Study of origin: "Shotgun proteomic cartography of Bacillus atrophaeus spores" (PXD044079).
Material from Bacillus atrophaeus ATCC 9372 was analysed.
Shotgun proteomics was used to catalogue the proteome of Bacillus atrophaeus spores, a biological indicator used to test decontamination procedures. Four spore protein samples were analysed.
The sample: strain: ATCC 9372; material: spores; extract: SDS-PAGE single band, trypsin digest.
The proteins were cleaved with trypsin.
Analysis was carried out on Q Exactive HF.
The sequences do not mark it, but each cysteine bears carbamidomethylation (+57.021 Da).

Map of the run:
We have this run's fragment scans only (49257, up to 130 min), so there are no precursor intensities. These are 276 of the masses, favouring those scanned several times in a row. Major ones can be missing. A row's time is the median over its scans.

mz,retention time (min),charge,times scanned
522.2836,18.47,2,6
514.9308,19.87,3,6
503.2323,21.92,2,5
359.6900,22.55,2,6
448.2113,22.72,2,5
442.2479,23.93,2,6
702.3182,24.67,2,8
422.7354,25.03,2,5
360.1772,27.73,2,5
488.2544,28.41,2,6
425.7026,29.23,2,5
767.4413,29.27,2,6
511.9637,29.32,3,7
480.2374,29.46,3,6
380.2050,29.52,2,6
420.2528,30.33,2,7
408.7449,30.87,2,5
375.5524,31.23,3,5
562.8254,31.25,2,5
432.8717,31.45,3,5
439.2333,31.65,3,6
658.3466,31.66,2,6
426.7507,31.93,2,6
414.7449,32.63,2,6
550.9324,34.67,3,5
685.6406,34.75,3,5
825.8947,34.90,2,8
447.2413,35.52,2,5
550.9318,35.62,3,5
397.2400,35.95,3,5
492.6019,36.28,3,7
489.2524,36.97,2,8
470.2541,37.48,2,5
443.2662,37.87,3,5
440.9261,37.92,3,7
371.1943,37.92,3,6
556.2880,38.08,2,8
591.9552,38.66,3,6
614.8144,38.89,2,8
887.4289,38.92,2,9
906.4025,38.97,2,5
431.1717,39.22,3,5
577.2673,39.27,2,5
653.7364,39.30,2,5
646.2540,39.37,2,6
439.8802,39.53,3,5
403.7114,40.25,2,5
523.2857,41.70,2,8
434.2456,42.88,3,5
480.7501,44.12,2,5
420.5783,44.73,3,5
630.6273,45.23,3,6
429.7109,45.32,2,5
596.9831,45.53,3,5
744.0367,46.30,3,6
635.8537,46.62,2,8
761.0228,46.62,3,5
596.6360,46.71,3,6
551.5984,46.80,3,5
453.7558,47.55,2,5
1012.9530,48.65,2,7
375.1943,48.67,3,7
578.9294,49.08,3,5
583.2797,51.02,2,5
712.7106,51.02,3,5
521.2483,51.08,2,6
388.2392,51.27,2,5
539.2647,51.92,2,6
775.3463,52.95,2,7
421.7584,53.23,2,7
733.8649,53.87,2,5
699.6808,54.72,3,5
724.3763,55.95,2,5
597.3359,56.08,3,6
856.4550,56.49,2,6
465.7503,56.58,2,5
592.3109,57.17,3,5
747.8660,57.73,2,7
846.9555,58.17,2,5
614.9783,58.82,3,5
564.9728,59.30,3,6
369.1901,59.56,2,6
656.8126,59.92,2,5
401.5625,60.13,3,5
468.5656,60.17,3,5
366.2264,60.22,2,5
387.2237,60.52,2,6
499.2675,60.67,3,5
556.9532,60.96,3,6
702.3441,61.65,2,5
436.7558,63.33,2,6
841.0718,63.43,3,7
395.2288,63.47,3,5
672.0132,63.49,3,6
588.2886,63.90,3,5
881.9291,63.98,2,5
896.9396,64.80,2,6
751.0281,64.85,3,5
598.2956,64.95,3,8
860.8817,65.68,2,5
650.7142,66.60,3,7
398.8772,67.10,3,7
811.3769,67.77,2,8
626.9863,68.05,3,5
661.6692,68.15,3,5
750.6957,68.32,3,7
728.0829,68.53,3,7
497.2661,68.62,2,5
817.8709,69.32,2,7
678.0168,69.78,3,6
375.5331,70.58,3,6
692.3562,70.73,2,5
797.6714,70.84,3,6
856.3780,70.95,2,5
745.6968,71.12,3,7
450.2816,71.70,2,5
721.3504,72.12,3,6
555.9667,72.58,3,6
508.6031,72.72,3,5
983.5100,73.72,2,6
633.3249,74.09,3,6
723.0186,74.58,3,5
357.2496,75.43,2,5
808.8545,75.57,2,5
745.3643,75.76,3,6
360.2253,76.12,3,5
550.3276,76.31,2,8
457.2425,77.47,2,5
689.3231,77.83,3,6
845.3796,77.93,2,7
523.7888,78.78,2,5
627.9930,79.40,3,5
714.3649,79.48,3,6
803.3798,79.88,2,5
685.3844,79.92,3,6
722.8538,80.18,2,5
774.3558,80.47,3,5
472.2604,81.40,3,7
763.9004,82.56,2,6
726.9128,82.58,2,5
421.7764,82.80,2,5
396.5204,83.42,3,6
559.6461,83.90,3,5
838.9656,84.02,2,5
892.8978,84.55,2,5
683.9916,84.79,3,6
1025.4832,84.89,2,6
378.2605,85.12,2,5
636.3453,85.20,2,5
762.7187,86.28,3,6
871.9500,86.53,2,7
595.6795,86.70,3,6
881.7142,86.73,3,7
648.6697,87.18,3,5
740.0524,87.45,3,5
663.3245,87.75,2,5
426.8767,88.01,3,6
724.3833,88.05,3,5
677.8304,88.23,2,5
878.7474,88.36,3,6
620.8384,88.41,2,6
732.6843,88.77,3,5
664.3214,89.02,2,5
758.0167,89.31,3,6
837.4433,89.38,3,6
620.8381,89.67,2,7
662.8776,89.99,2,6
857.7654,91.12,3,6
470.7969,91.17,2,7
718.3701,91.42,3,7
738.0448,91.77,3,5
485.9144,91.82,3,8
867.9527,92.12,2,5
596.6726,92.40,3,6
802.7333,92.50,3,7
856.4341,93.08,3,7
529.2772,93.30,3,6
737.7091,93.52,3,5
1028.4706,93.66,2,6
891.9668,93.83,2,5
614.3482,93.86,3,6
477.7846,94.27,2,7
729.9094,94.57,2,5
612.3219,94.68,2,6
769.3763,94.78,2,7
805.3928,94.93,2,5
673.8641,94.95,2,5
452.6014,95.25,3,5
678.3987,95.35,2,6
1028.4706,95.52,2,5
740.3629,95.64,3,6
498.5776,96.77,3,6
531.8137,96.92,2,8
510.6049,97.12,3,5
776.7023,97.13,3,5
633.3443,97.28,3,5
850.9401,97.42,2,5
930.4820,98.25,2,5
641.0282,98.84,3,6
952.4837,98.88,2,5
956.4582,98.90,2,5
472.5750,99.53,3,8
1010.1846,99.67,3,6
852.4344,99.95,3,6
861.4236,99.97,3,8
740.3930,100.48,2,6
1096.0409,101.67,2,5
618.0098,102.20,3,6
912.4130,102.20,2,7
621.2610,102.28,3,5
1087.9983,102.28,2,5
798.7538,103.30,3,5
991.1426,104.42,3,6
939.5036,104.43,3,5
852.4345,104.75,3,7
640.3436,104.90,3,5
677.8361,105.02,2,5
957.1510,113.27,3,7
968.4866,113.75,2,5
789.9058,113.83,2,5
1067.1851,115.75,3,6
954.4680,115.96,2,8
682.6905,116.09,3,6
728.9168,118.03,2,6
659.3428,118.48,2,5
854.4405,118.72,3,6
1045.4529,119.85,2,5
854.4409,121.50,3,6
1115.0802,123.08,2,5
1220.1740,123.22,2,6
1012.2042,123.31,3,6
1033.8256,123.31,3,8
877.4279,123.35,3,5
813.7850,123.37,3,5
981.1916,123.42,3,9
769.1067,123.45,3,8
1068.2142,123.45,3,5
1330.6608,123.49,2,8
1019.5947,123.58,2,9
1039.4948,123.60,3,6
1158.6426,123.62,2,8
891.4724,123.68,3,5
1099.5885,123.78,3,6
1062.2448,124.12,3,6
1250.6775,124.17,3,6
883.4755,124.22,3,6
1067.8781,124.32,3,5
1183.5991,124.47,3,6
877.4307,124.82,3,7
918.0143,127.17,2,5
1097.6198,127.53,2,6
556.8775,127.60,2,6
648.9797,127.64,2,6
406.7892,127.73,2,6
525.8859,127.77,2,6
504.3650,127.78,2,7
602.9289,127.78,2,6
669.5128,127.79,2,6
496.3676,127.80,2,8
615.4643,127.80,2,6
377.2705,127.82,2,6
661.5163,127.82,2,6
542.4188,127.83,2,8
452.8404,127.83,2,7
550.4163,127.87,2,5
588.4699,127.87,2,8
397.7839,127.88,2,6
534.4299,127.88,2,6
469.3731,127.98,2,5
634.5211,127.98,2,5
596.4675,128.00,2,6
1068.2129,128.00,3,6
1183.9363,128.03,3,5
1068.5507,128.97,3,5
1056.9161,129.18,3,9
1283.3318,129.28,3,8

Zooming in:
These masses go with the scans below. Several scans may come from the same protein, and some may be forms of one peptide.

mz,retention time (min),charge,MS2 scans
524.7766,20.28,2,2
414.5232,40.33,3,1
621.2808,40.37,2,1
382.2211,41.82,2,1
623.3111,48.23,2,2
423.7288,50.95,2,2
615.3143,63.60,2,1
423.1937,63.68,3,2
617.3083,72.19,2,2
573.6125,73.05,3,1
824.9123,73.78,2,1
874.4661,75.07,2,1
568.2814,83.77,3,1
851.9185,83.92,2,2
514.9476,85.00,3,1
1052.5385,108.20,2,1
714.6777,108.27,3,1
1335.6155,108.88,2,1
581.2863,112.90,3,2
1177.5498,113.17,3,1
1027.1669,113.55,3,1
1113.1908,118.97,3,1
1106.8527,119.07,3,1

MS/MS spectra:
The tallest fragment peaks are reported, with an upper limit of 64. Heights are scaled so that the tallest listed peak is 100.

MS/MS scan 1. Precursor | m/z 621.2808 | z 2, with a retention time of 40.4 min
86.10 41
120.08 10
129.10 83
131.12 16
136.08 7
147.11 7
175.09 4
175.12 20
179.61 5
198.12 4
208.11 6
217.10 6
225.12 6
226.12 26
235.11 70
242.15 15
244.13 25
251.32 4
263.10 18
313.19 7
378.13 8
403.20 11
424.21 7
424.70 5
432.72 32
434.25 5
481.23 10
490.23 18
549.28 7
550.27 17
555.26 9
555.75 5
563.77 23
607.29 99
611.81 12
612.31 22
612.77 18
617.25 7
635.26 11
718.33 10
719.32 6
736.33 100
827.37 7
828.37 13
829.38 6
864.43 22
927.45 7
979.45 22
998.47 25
Candidates:
1. DFDKEGFNNR - 0.99
Ions assigned:
  120.08 Imm-F
  175.12 y1
  235.11 a2
  244.13 internal-DK
  263.10 b2
  378.13 b3
  403.20 y3
  424.21 y7-NH3++
  432.72 y7++
  481.23 y8-H2O++
  490.23 y8++
  550.27 y4
  555.26 y9-NH3++
  563.77 y9++
  607.29 y5
  612.77 precursor-NH3++
  617.25 b5-H2O
  635.26 b5
  718.33 y6-H2O
  736.33 y6
  864.43 y7
  979.45 y8
Probably co-isolated: IQAVYDDKMR, 2+, precursor 619.81. Ions: b2 242.15, b3 313.19, y3 434.25, y4 549.28, y6 827.37

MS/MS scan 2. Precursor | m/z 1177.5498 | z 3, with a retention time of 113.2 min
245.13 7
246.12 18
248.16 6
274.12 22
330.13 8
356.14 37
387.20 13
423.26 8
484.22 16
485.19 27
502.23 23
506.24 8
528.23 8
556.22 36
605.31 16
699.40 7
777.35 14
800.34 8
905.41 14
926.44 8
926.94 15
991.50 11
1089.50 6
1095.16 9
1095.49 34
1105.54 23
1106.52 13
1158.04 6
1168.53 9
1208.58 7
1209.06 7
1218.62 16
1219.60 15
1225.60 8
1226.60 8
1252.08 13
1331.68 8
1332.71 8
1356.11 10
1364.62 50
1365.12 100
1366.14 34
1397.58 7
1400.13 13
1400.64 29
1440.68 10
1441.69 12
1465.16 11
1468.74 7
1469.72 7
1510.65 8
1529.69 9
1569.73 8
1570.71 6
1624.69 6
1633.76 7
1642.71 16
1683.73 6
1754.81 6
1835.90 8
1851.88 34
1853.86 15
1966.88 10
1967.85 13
Candidates:
1. MLPEEEAPESTEGYEGFYHLLSIQGDVEETK as its M+3 isotope - 0.90
Ions assigned:
  245.13 b2
  248.16 y2
  330.13 internal-EEA
  356.14 internal-PEE
  485.19 internal-PEEE
  506.24 y4
  605.31 y5
  777.35 y7
  800.34 b7
  905.41 y8
  1095.16 y29+++
  1095.49 y29+++ M+1
  1105.54 y10
  1218.62 y11
  1331.68 y12
  1356.11 y24-NH3++
  1364.62 y24++
  1365.12 y24++ M+1
  1400.13 y25++
  1400.64 y25++ M+1
  1468.74 y13
  1835.90 y16

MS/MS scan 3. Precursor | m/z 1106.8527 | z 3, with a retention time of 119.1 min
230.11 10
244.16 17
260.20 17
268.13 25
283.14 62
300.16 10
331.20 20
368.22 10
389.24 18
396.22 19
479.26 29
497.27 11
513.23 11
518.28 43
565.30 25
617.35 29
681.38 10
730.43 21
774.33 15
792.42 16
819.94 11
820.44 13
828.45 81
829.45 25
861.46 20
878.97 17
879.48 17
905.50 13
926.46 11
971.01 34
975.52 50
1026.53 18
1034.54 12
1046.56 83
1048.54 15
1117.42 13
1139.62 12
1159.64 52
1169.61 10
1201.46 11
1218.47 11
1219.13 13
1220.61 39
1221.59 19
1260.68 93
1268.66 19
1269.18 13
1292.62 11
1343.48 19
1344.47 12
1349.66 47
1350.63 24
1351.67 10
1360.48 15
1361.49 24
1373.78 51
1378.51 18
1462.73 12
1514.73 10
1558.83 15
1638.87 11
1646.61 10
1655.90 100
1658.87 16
Candidates:
1. VDTQSNENNDTCPSTPGQLTLANMLVEELK - 0.99
Ions assigned:
  230.11 internal-TQ
  260.20 y2
  283.14 internal-PGQ
  389.24 y3
  396.22 internal-PGQL
  479.26 y8-H2O++
  513.23 b5-H2O
  518.28 y4
  617.35 y5
  730.43 y6
  774.33 b7
  819.94 y15-NH3++
  820.44 y15-NH3++ M+1
  828.45 y15++
  861.46 y7
  878.97 y16++
  971.01 y18++
  975.52 y8
  1046.56 y9
  1117.42 b10
  1159.64 y10
  1201.46 b11-NH3
  1218.47 b11
  1260.68 y11
  1360.48 b12-H2O
  1361.49 b12-NH3
  1373.78 y12
  1378.51 b12
  1558.83 y14
  1638.87 y15-NH3
  1646.61 b15-NH3
  1655.90 y15

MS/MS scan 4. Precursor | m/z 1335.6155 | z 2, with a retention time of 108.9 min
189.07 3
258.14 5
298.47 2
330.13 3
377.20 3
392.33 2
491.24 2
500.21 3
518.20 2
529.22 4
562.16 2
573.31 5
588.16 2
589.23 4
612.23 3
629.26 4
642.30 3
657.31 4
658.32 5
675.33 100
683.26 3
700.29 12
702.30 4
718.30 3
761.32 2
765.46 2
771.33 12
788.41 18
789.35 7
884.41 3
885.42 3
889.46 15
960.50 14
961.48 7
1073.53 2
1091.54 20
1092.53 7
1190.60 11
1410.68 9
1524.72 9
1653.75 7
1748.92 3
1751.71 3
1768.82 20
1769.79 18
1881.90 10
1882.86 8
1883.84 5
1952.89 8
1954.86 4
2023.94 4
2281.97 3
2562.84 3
Candidates:
1. SIGMEEAAIDENGYVMATLPSNTEK - 0.99
Ions assigned:
  189.07 internal-GM
  258.14 b3
  330.13 internal-EEA
  377.20 y3
  491.24 y4
  500.21 b5-H2O
  529.22 internal-PSNTE
  629.26 b6-H2O
  657.31 y6-H2O
  658.32 y6-NH3
  675.33 y6
  700.29 b7-H2O
  718.30 b7
  771.33 b8-H2O
  788.41 y7
  789.35 b8
  884.41 b9-H2O
  889.46 y8
  960.50 y9
  1073.53 y10-H2O
  1091.54 y10
  1190.60 y11
  1410.68 y13
  1524.72 y14
  1653.75 y15
  1768.82 y16
  1881.90 y17
  1952.89 y18
  2023.94 y19

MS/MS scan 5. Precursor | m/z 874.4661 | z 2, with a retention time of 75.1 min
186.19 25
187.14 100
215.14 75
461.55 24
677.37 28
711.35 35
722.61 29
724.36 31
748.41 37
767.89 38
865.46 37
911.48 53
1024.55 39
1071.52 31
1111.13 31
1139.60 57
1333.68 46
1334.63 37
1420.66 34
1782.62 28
Candidates:
1. TILSGHDLYATGTTGLK - 0.90
Ions assigned:
  187.14 a2
  215.14 b2
  677.37 y7
  724.36 b7
  748.41 y8
  865.46 precursor-H2O++
  911.48 y9
  1024.55 y10
  1139.60 y11
  1333.68 y13

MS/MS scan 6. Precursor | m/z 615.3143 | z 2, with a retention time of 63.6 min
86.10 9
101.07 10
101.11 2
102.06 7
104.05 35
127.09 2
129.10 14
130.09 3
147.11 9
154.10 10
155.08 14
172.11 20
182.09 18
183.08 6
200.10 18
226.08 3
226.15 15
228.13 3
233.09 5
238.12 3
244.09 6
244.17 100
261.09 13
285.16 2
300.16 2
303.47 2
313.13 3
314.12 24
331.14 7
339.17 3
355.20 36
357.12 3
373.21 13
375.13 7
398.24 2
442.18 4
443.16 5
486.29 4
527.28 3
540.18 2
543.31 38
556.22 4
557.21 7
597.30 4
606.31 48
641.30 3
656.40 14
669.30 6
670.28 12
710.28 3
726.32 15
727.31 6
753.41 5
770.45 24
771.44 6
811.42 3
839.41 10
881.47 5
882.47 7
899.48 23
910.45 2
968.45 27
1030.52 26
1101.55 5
Candidates:
1. QAMENLGIEPK - 0.99
Ions assigned:
  86.10 Imm-L/I
  101.07 a1
  101.11 Imm-K
  102.06 Imm-E
  104.05 Imm-M
  129.10 y1-H2O
  130.09 y1-NH3
  147.11 y1
  172.11 a2
  182.09 b2-H2O
  183.08 b2-NH3
  200.10 b2
  226.08 internal-EN-H2O
  226.15 y2-H2O
  228.13 internal-NL
  233.09 internal-ME-CO
  244.09 internal-EN
  244.17 y2
  261.09 internal-ME
  285.16 internal-NLG
  300.16 internal-GIE
  313.13 b3-H2O
  314.12 b3-NH3
  331.14 b3
  355.20 y3-H2O
  357.12 internal-MEN-H2O
  373.21 y3
  375.13 internal-MEN
  398.24 internal-NLGI
  442.18 b4-H2O
  443.16 b4-NH3
  486.29 y4
  543.31 y5
  556.22 b5-H2O
  557.21 b5-NH3
  606.31 precursor-H2O++
  656.40 y6
  669.30 b6-H2O
  670.28 b6-NH3
  726.32 b7-H2O
  727.31 b7-NH3
  753.41 y7-NH3
  839.41 b8-H2O
  881.47 y8-H2O
  899.48 y8
  968.45 b9-H2O
  1030.52 y9

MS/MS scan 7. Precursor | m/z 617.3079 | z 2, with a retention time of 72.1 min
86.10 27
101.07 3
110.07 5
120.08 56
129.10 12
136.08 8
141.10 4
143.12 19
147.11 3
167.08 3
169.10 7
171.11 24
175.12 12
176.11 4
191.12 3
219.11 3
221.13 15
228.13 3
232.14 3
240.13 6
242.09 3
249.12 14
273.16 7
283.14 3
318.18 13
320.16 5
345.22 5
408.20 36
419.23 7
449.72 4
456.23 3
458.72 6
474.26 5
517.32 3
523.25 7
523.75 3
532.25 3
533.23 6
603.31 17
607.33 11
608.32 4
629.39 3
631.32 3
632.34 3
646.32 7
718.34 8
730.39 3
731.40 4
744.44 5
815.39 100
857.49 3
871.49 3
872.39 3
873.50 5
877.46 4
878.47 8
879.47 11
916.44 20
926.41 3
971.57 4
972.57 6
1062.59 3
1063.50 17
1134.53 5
Candidates:
1. VAFTPDEEIGR - 0.99
Ions assigned:
  86.10 Imm-L/I
  120.08 Imm-F
  143.12 a2
  171.11 b2
  175.12 y1
  191.12 internal-AF-CO
  219.11 internal-AF
  221.13 internal-FT-CO
  232.14 y2
  249.12 internal-FT
  318.18 b3
  320.16 internal-AFT
  345.22 y3
  408.20 y7++
  419.23 b4
  449.72 y8-H2O++
  458.72 y8++
  474.26 y4
  523.25 y9-H2O++
  523.75 y9-NH3++
  603.31 y5
  718.34 y6
  815.39 y7
  916.44 y8
  1063.50 y9
  1134.53 y10

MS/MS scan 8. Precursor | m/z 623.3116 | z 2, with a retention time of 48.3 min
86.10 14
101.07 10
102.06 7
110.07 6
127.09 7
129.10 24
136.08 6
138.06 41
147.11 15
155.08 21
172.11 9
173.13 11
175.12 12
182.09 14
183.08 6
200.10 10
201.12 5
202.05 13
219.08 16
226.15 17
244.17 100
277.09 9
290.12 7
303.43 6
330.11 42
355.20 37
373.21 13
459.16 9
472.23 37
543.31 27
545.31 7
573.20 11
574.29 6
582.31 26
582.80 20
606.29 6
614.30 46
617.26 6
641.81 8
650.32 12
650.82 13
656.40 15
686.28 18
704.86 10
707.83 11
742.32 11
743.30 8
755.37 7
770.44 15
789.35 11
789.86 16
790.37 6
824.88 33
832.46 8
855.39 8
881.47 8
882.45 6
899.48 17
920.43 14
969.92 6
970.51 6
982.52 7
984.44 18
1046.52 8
Relative to scan 6, this peptide measures about 15.99 Da heavier. Shared peaks include scan 6's b2, y1, y2, y3, y5, y6 and y8. Shifted by that mass: that scan's y9 to 1046.52.
Candidates:
1. QAM[Oxidation]ENLGIEPK - 0.99
Ions assigned:
  86.10 Imm-L/I
  101.07 a1
  102.06 Imm-E
  129.10 y1-H2O
  147.11 y1
  172.11 a2
  182.09 b2-H2O
  183.08 b2-NH3
  200.10 b2
  219.08 internal-AM[Oxidation]
  226.15 y2-H2O
  244.17 y2
  277.09 internal-M[Oxidation]E
  330.11 b3-NH3
  355.20 y3-H2O
  373.21 y3
  459.16 b4-NH3
  543.31 y5
  573.20 b5-NH3
  614.30 precursor-H2O++
  656.40 y6
  686.28 b6-NH3
  742.32 b7-H2O
  743.30 b7-NH3
  770.44 y7
  881.47 y8-H2O
  882.45 y8-NH3
  899.48 y8
  982.52 y9-CH4SO
  984.44 b9-H2O
  1046.52 y9

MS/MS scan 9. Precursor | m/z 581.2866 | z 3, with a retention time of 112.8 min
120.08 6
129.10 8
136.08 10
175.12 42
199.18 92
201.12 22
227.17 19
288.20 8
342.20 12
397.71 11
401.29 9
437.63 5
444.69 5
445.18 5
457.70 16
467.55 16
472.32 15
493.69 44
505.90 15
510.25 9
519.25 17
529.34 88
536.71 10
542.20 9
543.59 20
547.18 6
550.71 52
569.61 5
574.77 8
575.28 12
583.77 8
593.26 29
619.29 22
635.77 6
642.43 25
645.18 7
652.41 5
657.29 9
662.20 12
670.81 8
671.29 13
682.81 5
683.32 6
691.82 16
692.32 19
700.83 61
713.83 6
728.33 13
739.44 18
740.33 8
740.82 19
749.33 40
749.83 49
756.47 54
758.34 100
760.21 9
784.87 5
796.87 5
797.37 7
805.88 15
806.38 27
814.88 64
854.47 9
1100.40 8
Candidates: none found

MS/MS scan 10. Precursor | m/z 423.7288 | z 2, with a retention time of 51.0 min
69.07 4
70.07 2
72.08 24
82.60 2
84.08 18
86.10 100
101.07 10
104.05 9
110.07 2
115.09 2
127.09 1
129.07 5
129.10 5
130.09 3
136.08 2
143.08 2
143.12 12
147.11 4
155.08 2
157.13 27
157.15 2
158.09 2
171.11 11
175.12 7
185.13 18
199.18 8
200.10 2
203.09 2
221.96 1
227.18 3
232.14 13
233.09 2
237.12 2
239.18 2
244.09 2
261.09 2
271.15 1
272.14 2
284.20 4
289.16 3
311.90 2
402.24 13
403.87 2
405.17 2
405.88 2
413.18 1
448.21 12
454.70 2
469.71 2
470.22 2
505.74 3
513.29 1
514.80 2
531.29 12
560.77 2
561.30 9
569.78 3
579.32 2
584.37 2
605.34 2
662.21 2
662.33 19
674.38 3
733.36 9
Candidates:
1. IAMELNR - 0.99
Ions assigned:
  86.10 Imm-L/I
  104.05 Imm-M
  157.13 a2
  158.09 y1-NH3
  175.12 y1
  185.13 b2
  203.09 internal-AM
  233.09 internal-ME-CO
  261.09 internal-ME
  272.14 y2-NH3
  289.16 y2
  402.24 y3
  531.29 y4
  662.33 y5
  733.36 y6

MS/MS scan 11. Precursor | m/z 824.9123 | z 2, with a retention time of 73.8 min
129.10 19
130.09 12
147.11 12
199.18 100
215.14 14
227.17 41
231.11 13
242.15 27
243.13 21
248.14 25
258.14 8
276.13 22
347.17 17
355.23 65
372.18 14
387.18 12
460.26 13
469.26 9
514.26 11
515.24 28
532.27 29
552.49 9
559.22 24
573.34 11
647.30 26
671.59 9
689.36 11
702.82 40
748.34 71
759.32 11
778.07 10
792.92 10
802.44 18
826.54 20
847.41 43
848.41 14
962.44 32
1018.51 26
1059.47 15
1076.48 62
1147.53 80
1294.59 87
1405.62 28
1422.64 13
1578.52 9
Candidates:
1. IIQFANDVTDQQEK - 0.99
Ions assigned:
  129.10 y1-H2O
  130.09 y1-NH3
  147.11 y1
  199.18 a2
  227.17 b2
  242.15 internal-IQ
  248.14 internal-QF-CO
  258.14 y2-H2O
  276.13 internal-QF
  347.17 internal-QFA
  355.23 b3
  387.18 y3-NH3
  460.26 internal-IQFA
  514.26 y4-H2O
  515.24 y4-NH3
  532.27 y4
  573.34 b5
  647.30 y5
  702.82 y12-H2O++
  748.34 y6
  847.41 y7
  962.44 y8
  1059.47 y9-NH3
  1076.48 y9
  1147.53 y10
  1294.59 y11
  1405.62 y12-NH3
  1422.64 y12

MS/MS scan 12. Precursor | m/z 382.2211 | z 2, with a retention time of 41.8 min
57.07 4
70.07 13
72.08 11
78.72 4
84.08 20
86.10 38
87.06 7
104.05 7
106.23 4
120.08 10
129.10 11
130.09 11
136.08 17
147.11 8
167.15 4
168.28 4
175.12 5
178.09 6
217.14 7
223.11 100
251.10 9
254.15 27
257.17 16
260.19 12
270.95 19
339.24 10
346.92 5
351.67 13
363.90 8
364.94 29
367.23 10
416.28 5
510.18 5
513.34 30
Candidates:
1. SYPGVIK - 0.95
Ions assigned:
  70.07 Imm-P
  72.08 Imm-V
  84.08 Imm-K-NH3
  86.10 Imm-L/I
  129.10 y1-H2O
  130.09 y1-NH3
  136.08 Imm-Y
  147.11 y1
  223.11 a2
  251.10 b2
  254.15 internal-PGV
  257.17 y5++
  260.19 y2
  367.23 internal-PGVI
  416.28 y4
  513.34 y5

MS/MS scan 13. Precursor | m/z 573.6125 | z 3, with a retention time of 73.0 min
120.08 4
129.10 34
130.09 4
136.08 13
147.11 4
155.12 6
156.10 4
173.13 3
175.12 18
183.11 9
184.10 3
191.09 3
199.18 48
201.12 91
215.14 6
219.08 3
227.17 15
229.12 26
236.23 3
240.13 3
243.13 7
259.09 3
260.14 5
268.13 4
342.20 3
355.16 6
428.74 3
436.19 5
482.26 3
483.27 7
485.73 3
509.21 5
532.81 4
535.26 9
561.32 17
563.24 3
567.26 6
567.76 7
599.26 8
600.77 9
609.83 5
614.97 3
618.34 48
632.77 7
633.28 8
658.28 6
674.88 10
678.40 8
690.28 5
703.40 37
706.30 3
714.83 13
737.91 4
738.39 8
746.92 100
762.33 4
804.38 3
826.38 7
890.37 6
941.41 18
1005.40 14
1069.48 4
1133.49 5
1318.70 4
Candidates:
1. IILDMKDQYYNM[Oxidation]R - 0.99
Ions assigned:
  136.08 Imm-Y
  175.12 y1
  199.18 a2
  227.17 b2
  342.20 internal-ILD
  436.19 y3
  535.26 y4-CH4SO
  567.26 y8++
  599.26 y4
  600.77 y9-CH4SO++
  632.77 y9++
  633.28 y9++ M+1
  658.28 y10-CH4SO++
  690.28 y10++
  762.33 y5
  826.38 y6-CH4SO
  890.37 y6
  941.41 y7-CH4SO
  1005.40 y7
  1133.49 y8

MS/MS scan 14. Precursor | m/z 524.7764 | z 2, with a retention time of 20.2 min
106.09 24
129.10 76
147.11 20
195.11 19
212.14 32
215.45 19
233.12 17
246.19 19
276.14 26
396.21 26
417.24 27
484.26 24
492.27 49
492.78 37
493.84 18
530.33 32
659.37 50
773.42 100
Candidates:
1. M[Oxidation]KNEIIER - 0.99
Ions assigned:
  212.14 b2-CH4SO
  276.14 b2
  417.24 y3
  530.33 y4
  659.37 y5

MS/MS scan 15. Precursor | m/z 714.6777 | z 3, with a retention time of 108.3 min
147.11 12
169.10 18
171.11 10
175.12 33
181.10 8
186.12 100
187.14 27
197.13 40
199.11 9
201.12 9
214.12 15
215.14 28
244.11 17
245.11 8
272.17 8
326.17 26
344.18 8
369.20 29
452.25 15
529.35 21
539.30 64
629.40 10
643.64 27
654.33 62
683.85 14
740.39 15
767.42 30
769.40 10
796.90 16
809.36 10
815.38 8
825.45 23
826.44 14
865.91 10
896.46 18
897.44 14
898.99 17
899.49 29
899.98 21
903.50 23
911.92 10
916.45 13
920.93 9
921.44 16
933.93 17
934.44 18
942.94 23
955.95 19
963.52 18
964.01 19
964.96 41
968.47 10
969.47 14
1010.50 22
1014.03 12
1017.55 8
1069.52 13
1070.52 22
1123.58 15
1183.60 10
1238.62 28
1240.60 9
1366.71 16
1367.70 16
Candidates:
1. NVPTIGFLAHVDTATDFTGK with a calcium ion in place of two protons (+37.947 Da); the site is not settled - 0.40
2. another sequence or form - 0.60
Ions assigned:
  147.11 y1
  186.12 a2
  214.12 b2
  452.25 y4
  643.64 y18+++
  809.36 y15++
  825.45 b8-NH3
  865.91 y16++
  955.95 y18-H2O++
  964.96 y18++

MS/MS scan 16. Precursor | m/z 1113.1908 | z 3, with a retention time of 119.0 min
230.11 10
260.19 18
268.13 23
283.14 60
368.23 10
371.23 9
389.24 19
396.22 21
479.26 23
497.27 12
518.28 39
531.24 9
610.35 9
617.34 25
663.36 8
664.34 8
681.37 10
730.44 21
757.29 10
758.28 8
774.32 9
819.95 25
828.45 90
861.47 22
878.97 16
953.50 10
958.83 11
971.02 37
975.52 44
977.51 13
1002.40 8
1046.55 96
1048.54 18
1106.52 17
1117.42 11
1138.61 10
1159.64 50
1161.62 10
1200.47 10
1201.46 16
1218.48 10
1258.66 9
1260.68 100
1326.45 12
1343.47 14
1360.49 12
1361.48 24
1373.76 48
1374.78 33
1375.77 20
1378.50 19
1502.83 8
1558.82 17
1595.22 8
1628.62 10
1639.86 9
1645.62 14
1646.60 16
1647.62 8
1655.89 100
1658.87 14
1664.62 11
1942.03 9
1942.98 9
Candidates:
1. VDTQSNENNDTCP[Oxidation]STPGQLTLANMLVEELK as its M+3 isotope - 0.99
Ions assigned:
  230.11 internal-TQ
  260.19 y2
  283.14 internal-PGQ
  371.23 y3-H2O
  389.24 y3
  396.22 internal-PGQL
  479.26 y8-H2O++
  497.27 internal-PGQLT
  518.28 y4
  531.24 b5
  610.35 internal-PGQLTL
  617.34 y5
  730.44 y6
  757.29 b7-NH3
  774.32 b7
  819.95 y15-NH3++
  828.45 y15++
  861.47 y7
  878.97 y16++
  975.52 y8
  1002.40 b9
  1046.55 y9
  1106.52 precursor-NH3+++
  1117.42 b10
  1159.64 y10
  1200.47 b11-H2O
  1201.46 b11-NH3
  1218.48 b11
  1260.68 y11
  1360.49 b12-H2O
  1361.48 b12-NH3
  1373.76 y12
  1378.50 b12
  1558.82 y14
  1655.89 y15

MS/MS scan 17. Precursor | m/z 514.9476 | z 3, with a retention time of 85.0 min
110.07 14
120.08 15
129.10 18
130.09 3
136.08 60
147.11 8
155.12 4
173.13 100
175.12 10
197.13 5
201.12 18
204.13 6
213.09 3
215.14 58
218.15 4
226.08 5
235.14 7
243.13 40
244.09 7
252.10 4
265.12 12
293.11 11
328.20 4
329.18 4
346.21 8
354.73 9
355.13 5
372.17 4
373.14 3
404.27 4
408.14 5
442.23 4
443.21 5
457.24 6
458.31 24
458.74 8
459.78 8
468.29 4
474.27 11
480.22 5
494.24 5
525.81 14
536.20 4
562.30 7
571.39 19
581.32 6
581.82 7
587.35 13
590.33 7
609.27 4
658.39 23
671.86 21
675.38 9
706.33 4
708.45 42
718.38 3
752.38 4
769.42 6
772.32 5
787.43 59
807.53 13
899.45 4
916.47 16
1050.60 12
Candidates:
1. SLYEDQVHIGIIR - 0.99
Ions assigned:
  110.07 Imm-H
  136.08 Imm-Y
  173.13 a2
  175.12 y1
  201.12 b2
  244.09 internal-DQ
  265.12 internal-YE-CO
  293.11 internal-YE
  354.73 y6++
  355.13 internal-EDQ-H2O
  373.14 internal-EDQ
  404.27 y7++
  408.14 internal-YED
  458.31 y4
  459.78 y8-NH3++
  468.29 y8++
  480.22 internal-DQVH
  525.81 y9++
  536.20 internal-YEDQ
  571.39 y5
  581.32 y10-H2O++
  581.82 y10-NH3++
  590.33 y10++
  671.86 y11++
  708.45 y6
  807.53 y7
  1050.60 y9

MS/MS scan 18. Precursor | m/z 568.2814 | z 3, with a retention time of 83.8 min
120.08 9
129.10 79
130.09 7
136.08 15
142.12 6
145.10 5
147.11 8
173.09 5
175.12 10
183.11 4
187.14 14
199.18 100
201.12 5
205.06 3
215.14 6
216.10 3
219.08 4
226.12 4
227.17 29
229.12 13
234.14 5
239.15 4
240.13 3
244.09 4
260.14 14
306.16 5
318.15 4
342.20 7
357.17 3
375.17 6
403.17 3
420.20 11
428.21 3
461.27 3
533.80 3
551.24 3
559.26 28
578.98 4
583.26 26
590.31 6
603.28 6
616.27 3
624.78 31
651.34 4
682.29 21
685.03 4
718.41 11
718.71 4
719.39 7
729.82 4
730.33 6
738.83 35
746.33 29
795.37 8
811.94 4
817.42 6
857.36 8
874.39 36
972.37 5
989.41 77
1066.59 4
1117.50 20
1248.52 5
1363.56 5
Against scan 13, this peptide measures about 15.99 Da lighter. Shared peaks include that scan's b2 and y1. Shifted by that mass: scan 13's y3 to 420.20, y4 to 583.26, y5 to 746.33, y6 to 874.39, y7 to 989.41.
Candidates:
1. IILDMKDQYYNMR - 0.99
Ions assigned:
  136.08 Imm-Y
  175.12 y1
  199.18 a2
  201.12 internal-LD-CO
  216.10 internal-DQ-CO
  227.17 b2
  229.12 internal-LD
  244.09 internal-DQ
  260.14 internal-MK
  306.16 y2
  342.20 internal-ILD
  375.17 internal-DMK
  403.17 y3-NH3
  420.20 y3
  559.26 y8++
  583.26 y4
  616.27 y9-NH3++
  624.78 y9++
  682.29 y10++
  729.82 y11-H2O++
  730.33 y11-NH3++
  738.83 y11++
  746.33 y5
  795.37 y12++
  857.36 y6-NH3
  874.39 y6
  989.41 y7
  1117.50 y8
  1363.56 y10

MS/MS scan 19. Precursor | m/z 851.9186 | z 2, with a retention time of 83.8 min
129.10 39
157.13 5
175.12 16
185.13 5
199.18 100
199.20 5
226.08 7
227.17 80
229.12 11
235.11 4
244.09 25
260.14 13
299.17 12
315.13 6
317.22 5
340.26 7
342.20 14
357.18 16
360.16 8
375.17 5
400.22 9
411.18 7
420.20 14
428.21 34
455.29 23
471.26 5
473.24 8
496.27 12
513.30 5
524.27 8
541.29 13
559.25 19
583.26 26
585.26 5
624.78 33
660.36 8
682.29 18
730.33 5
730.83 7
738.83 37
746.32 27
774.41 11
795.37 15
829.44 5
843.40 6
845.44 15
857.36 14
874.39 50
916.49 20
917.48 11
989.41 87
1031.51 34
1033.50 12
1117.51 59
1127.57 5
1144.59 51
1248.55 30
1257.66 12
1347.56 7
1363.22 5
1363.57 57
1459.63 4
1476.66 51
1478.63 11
The same neutral mass as scan 18, at another charge and at about the same time. Shared peaks include that scan's y7, y8, y8++, y9++, y10, y10++, y11++ and y12++.
Candidates:
1. IILDMKDQYYNMR - 0.99
Ions assigned:
  175.12 y1
  199.18 a2
  227.17 b2
  229.12 internal-LD
  244.09 internal-DQ
  260.14 internal-MK
  340.26 b3
  342.20 internal-ILD
  360.16 internal-LDM
  375.17 internal-DMK
  420.20 y3
  455.29 b4
  473.24 internal-ILDM
  559.25 y8++
  583.26 y4
  624.78 y9++
  682.29 y10++
  730.33 y11-NH3++
  730.83 y11-NH3++ M+1
  738.83 y11++
  746.32 y5
  795.37 y12++
  829.44 b7
  843.40 precursor-NH3++
  857.36 y6-NH3
  874.39 y6
  989.41 y7
  1117.51 y8
  1248.55 y9
  1363.57 y10
  1459.63 y11-NH3
  1476.66 y11

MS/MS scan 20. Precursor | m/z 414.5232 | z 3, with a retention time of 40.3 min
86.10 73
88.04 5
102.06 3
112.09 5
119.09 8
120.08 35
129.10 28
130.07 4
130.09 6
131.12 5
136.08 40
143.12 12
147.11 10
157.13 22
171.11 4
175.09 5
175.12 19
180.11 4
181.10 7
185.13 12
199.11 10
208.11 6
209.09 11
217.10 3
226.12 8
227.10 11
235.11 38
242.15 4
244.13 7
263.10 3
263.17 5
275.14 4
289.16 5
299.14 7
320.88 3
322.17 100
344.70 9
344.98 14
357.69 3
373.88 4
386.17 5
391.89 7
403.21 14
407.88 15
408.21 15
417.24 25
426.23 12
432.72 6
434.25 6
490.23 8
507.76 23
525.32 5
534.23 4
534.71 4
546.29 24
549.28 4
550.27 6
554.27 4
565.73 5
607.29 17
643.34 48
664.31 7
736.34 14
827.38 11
Same neutral mass as scan 1, in a different charge state and at about the same time. The peaks in common include scan 1's b2, y1, y3, y4, y5, y6, y7++ and y8++.
Candidates:
1. DFDKEGFNNR - 0.99
Ions assigned:
  88.04 a1
  102.06 Imm-E
  112.09 Imm-R-NH3
  120.08 Imm-F
  175.12 y1
  235.11 a2
  263.10 b2
  289.16 y2
  386.17 y3-NH3
  403.21 y3
  432.72 y7++
  490.23 y8++
  534.23 b9++
  550.27 y4
  607.29 y5
  736.34 y6
Probably co-isolated: IQAVYDDKMR, 3+, precursor 413.54. Ions: b2 242.15, y3 434.25, y4 549.28, y5 664.31, y6 827.38

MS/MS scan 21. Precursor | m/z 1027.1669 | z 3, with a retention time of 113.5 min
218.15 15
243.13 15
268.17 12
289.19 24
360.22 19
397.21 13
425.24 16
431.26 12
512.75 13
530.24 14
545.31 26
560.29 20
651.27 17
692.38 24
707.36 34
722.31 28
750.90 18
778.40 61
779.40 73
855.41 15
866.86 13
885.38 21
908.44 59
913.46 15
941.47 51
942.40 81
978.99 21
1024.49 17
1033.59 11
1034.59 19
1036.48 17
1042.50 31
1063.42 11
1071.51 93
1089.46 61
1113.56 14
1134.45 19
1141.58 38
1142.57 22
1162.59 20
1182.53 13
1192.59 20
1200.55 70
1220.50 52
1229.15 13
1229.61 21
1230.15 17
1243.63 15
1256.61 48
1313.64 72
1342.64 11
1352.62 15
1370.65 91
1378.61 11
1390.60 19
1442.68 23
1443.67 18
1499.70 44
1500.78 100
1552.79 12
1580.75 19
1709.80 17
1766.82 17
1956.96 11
Candidates:
1. RFNAAFAYTVDGGPLGELEYESFNAAAAK - 0.99
Ions assigned:
  218.15 y2
  243.13 internal-EL
  268.17 internal-GPL
  289.19 y3
  360.22 y4
  397.21 internal-PLGE
  431.26 y5
  512.75 b9-H2O++
  545.31 y6
  560.29 b5
  692.38 y7
  707.36 b6
  778.40 b7
  779.40 y8
  855.41 y16++
  908.44 y9
  941.47 b8
  1024.49 b9-H2O
  1042.50 b9
  1071.51 y10
  1141.58 b10
  1182.53 y11-H2O
  1200.55 y11
  1256.61 b11
  1313.64 b12
  1352.62 b13-H2O
  1370.65 b13
  1442.68 y13
  1499.70 y14

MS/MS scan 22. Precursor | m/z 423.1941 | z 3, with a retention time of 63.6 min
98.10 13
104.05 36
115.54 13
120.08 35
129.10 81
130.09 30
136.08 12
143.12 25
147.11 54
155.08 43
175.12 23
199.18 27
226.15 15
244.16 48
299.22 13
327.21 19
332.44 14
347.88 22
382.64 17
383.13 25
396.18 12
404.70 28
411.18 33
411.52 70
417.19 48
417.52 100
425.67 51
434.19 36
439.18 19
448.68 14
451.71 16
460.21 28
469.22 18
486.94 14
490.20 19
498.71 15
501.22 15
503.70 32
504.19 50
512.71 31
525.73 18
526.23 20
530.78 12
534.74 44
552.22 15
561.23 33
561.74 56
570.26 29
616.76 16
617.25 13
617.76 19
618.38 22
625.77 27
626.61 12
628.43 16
Candidates:
1. QAMENLGIEPK with a calcium ion in place of two protons (+37.947 Da); the site is not settled - 0.90
Ions assigned:
  104.05 Imm-M
  129.10 y1-H2O
  130.09 y1-NH3
  147.11 y1
  226.15 y2-H2O
  244.16 y2
  396.18 y7-NH3++
  404.70 y7++
  417.19 precursor-H2O+++
  417.52 precursor-NH3+++
  460.21 y8-H2O++
  469.22 y8++
  525.73 y9-H2O++
  526.23 y9-NH3++
  534.74 y9++
  561.74 y10-NH3++
  570.26 y10++

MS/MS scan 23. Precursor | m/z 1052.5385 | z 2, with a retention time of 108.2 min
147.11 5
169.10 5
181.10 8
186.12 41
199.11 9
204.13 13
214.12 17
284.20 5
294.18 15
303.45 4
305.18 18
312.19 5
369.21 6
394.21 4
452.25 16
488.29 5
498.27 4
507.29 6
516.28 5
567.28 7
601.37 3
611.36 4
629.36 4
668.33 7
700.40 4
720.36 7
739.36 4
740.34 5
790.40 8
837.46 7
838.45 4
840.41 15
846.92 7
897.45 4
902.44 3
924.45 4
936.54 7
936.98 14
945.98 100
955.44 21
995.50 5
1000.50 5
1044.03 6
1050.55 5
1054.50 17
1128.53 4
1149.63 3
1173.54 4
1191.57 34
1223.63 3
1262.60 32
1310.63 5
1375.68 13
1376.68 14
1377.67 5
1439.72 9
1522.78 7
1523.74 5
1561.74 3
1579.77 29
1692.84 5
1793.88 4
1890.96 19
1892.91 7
Candidates:
1. NVPTIGFLAHVDTATDFTGK - 0.99
Ions assigned:
  147.11 y1
  181.10 internal-PT-H2O
  186.12 a2
  199.11 internal-PT
  204.13 y2
  214.12 b2
  294.18 internal-PTI-H2O
  305.18 y3
  312.19 internal-PTI
  369.21 internal-PTIG
  394.21 b4-H2O
  452.25 y4
  507.29 b5-H2O
  516.28 internal-PTIGF
  567.28 y5
  629.36 internal-PTIGFL
  668.33 y6
  739.36 y7
  790.40 y15++
  840.41 y8
  846.92 y16++
  897.45 y17++
  936.98 y18-H2O++
  945.98 y18++
  955.44 y9
  995.50 y19++
  1044.03 precursor-NH3++
  1054.50 y10
  1149.63 b11
  1173.54 y11-H2O
  1191.57 y11
  1262.60 y12
  1375.68 y13
  1376.68 y13 M+1
  1579.77 y15
  1692.84 y16
  1793.88 y17
  1890.96 y18

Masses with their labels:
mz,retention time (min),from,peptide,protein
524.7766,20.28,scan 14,M[Oxidation]KNEIIER,pepT
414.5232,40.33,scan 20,DFDKEGFNNR,pepT
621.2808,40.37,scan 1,DFDKEGFNNR,pepT
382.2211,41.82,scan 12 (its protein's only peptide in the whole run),SYPGVIK,Nucleotide sugar epimerase (A0ABN3ZH36) (rests on one peptide)
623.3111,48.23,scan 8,QAM[Oxidation]ENLGIEPK,pepT
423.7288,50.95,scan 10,IAMELNR,pepT
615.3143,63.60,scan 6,QAMENLGIEPK,pepT
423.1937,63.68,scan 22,"QAMENLGIEPK plus a calcium ion in place of two protons (+37.947 Da), site not determined",pepT
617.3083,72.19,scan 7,VAFTPDEEIGR,pepT
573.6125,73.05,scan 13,IILDMKDQYYNM[Oxidation]R,pepT
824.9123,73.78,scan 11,IIQFANDVTDQQEK,LysR family transcriptional regulator (A0ABM5LVN8)
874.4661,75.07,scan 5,TILSGHDLYATGTTGLK,mgsA
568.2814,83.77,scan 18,IILDMKDQYYNMR,pepT
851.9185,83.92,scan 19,IILDMKDQYYNMR,pepT
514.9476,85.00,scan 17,SLYEDQVHIGIIR,LysR family transcriptional regulator (A0ABM5LVN8)
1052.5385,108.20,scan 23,NVPTIGFLAHVDTATDFTGK,pepT
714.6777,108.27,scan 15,NVPTIGFLAHVDTATDFTGK with a calcium ion in place of two protons (+37.947 Da) (unlocalised) (only a guess),"pepT, if the peptide is right"
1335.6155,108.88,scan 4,SIGMEEAAIDENGYVMATLPSNTEK,pepT
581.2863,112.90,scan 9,unknown,-
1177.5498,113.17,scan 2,MLPEEEAPESTEGYEGFYHLLSIQGDVEETK as its M+3 isotope,pepT
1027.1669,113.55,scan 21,RFNAAFAYTVDGGPLGELEYESFNAAAAK,pepT
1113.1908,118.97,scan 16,VDTQSNENNDTCP[Oxidation]STPGQLTLANMLVEELK as its M+3 isotope,pepT
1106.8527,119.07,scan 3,VDTQSNENNDTCPSTPGQLTLANMLVEELK,pepT

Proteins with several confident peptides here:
- Scans 1, 2, 3, 4, 6, 7, 8, 10, 13, 14, 16, 18, 19, 20, 21, 22 and 23: 11 peptides of Peptidase T (pepT, A0ABM5M2F4). These scans cover residues 1-8, 15-89, 170-180, 189-217, 240-277, 284-293, 313-325 and 340-350 of its 410 residues. Scan 15 may belong here too.
- Scans 11 and 17: 2 peptides of LysR family transcriptional regulator (BATR1942_04835, A0ABM5LVN8). These scans cover residues 64-77 and 135-147 of its 293 residues.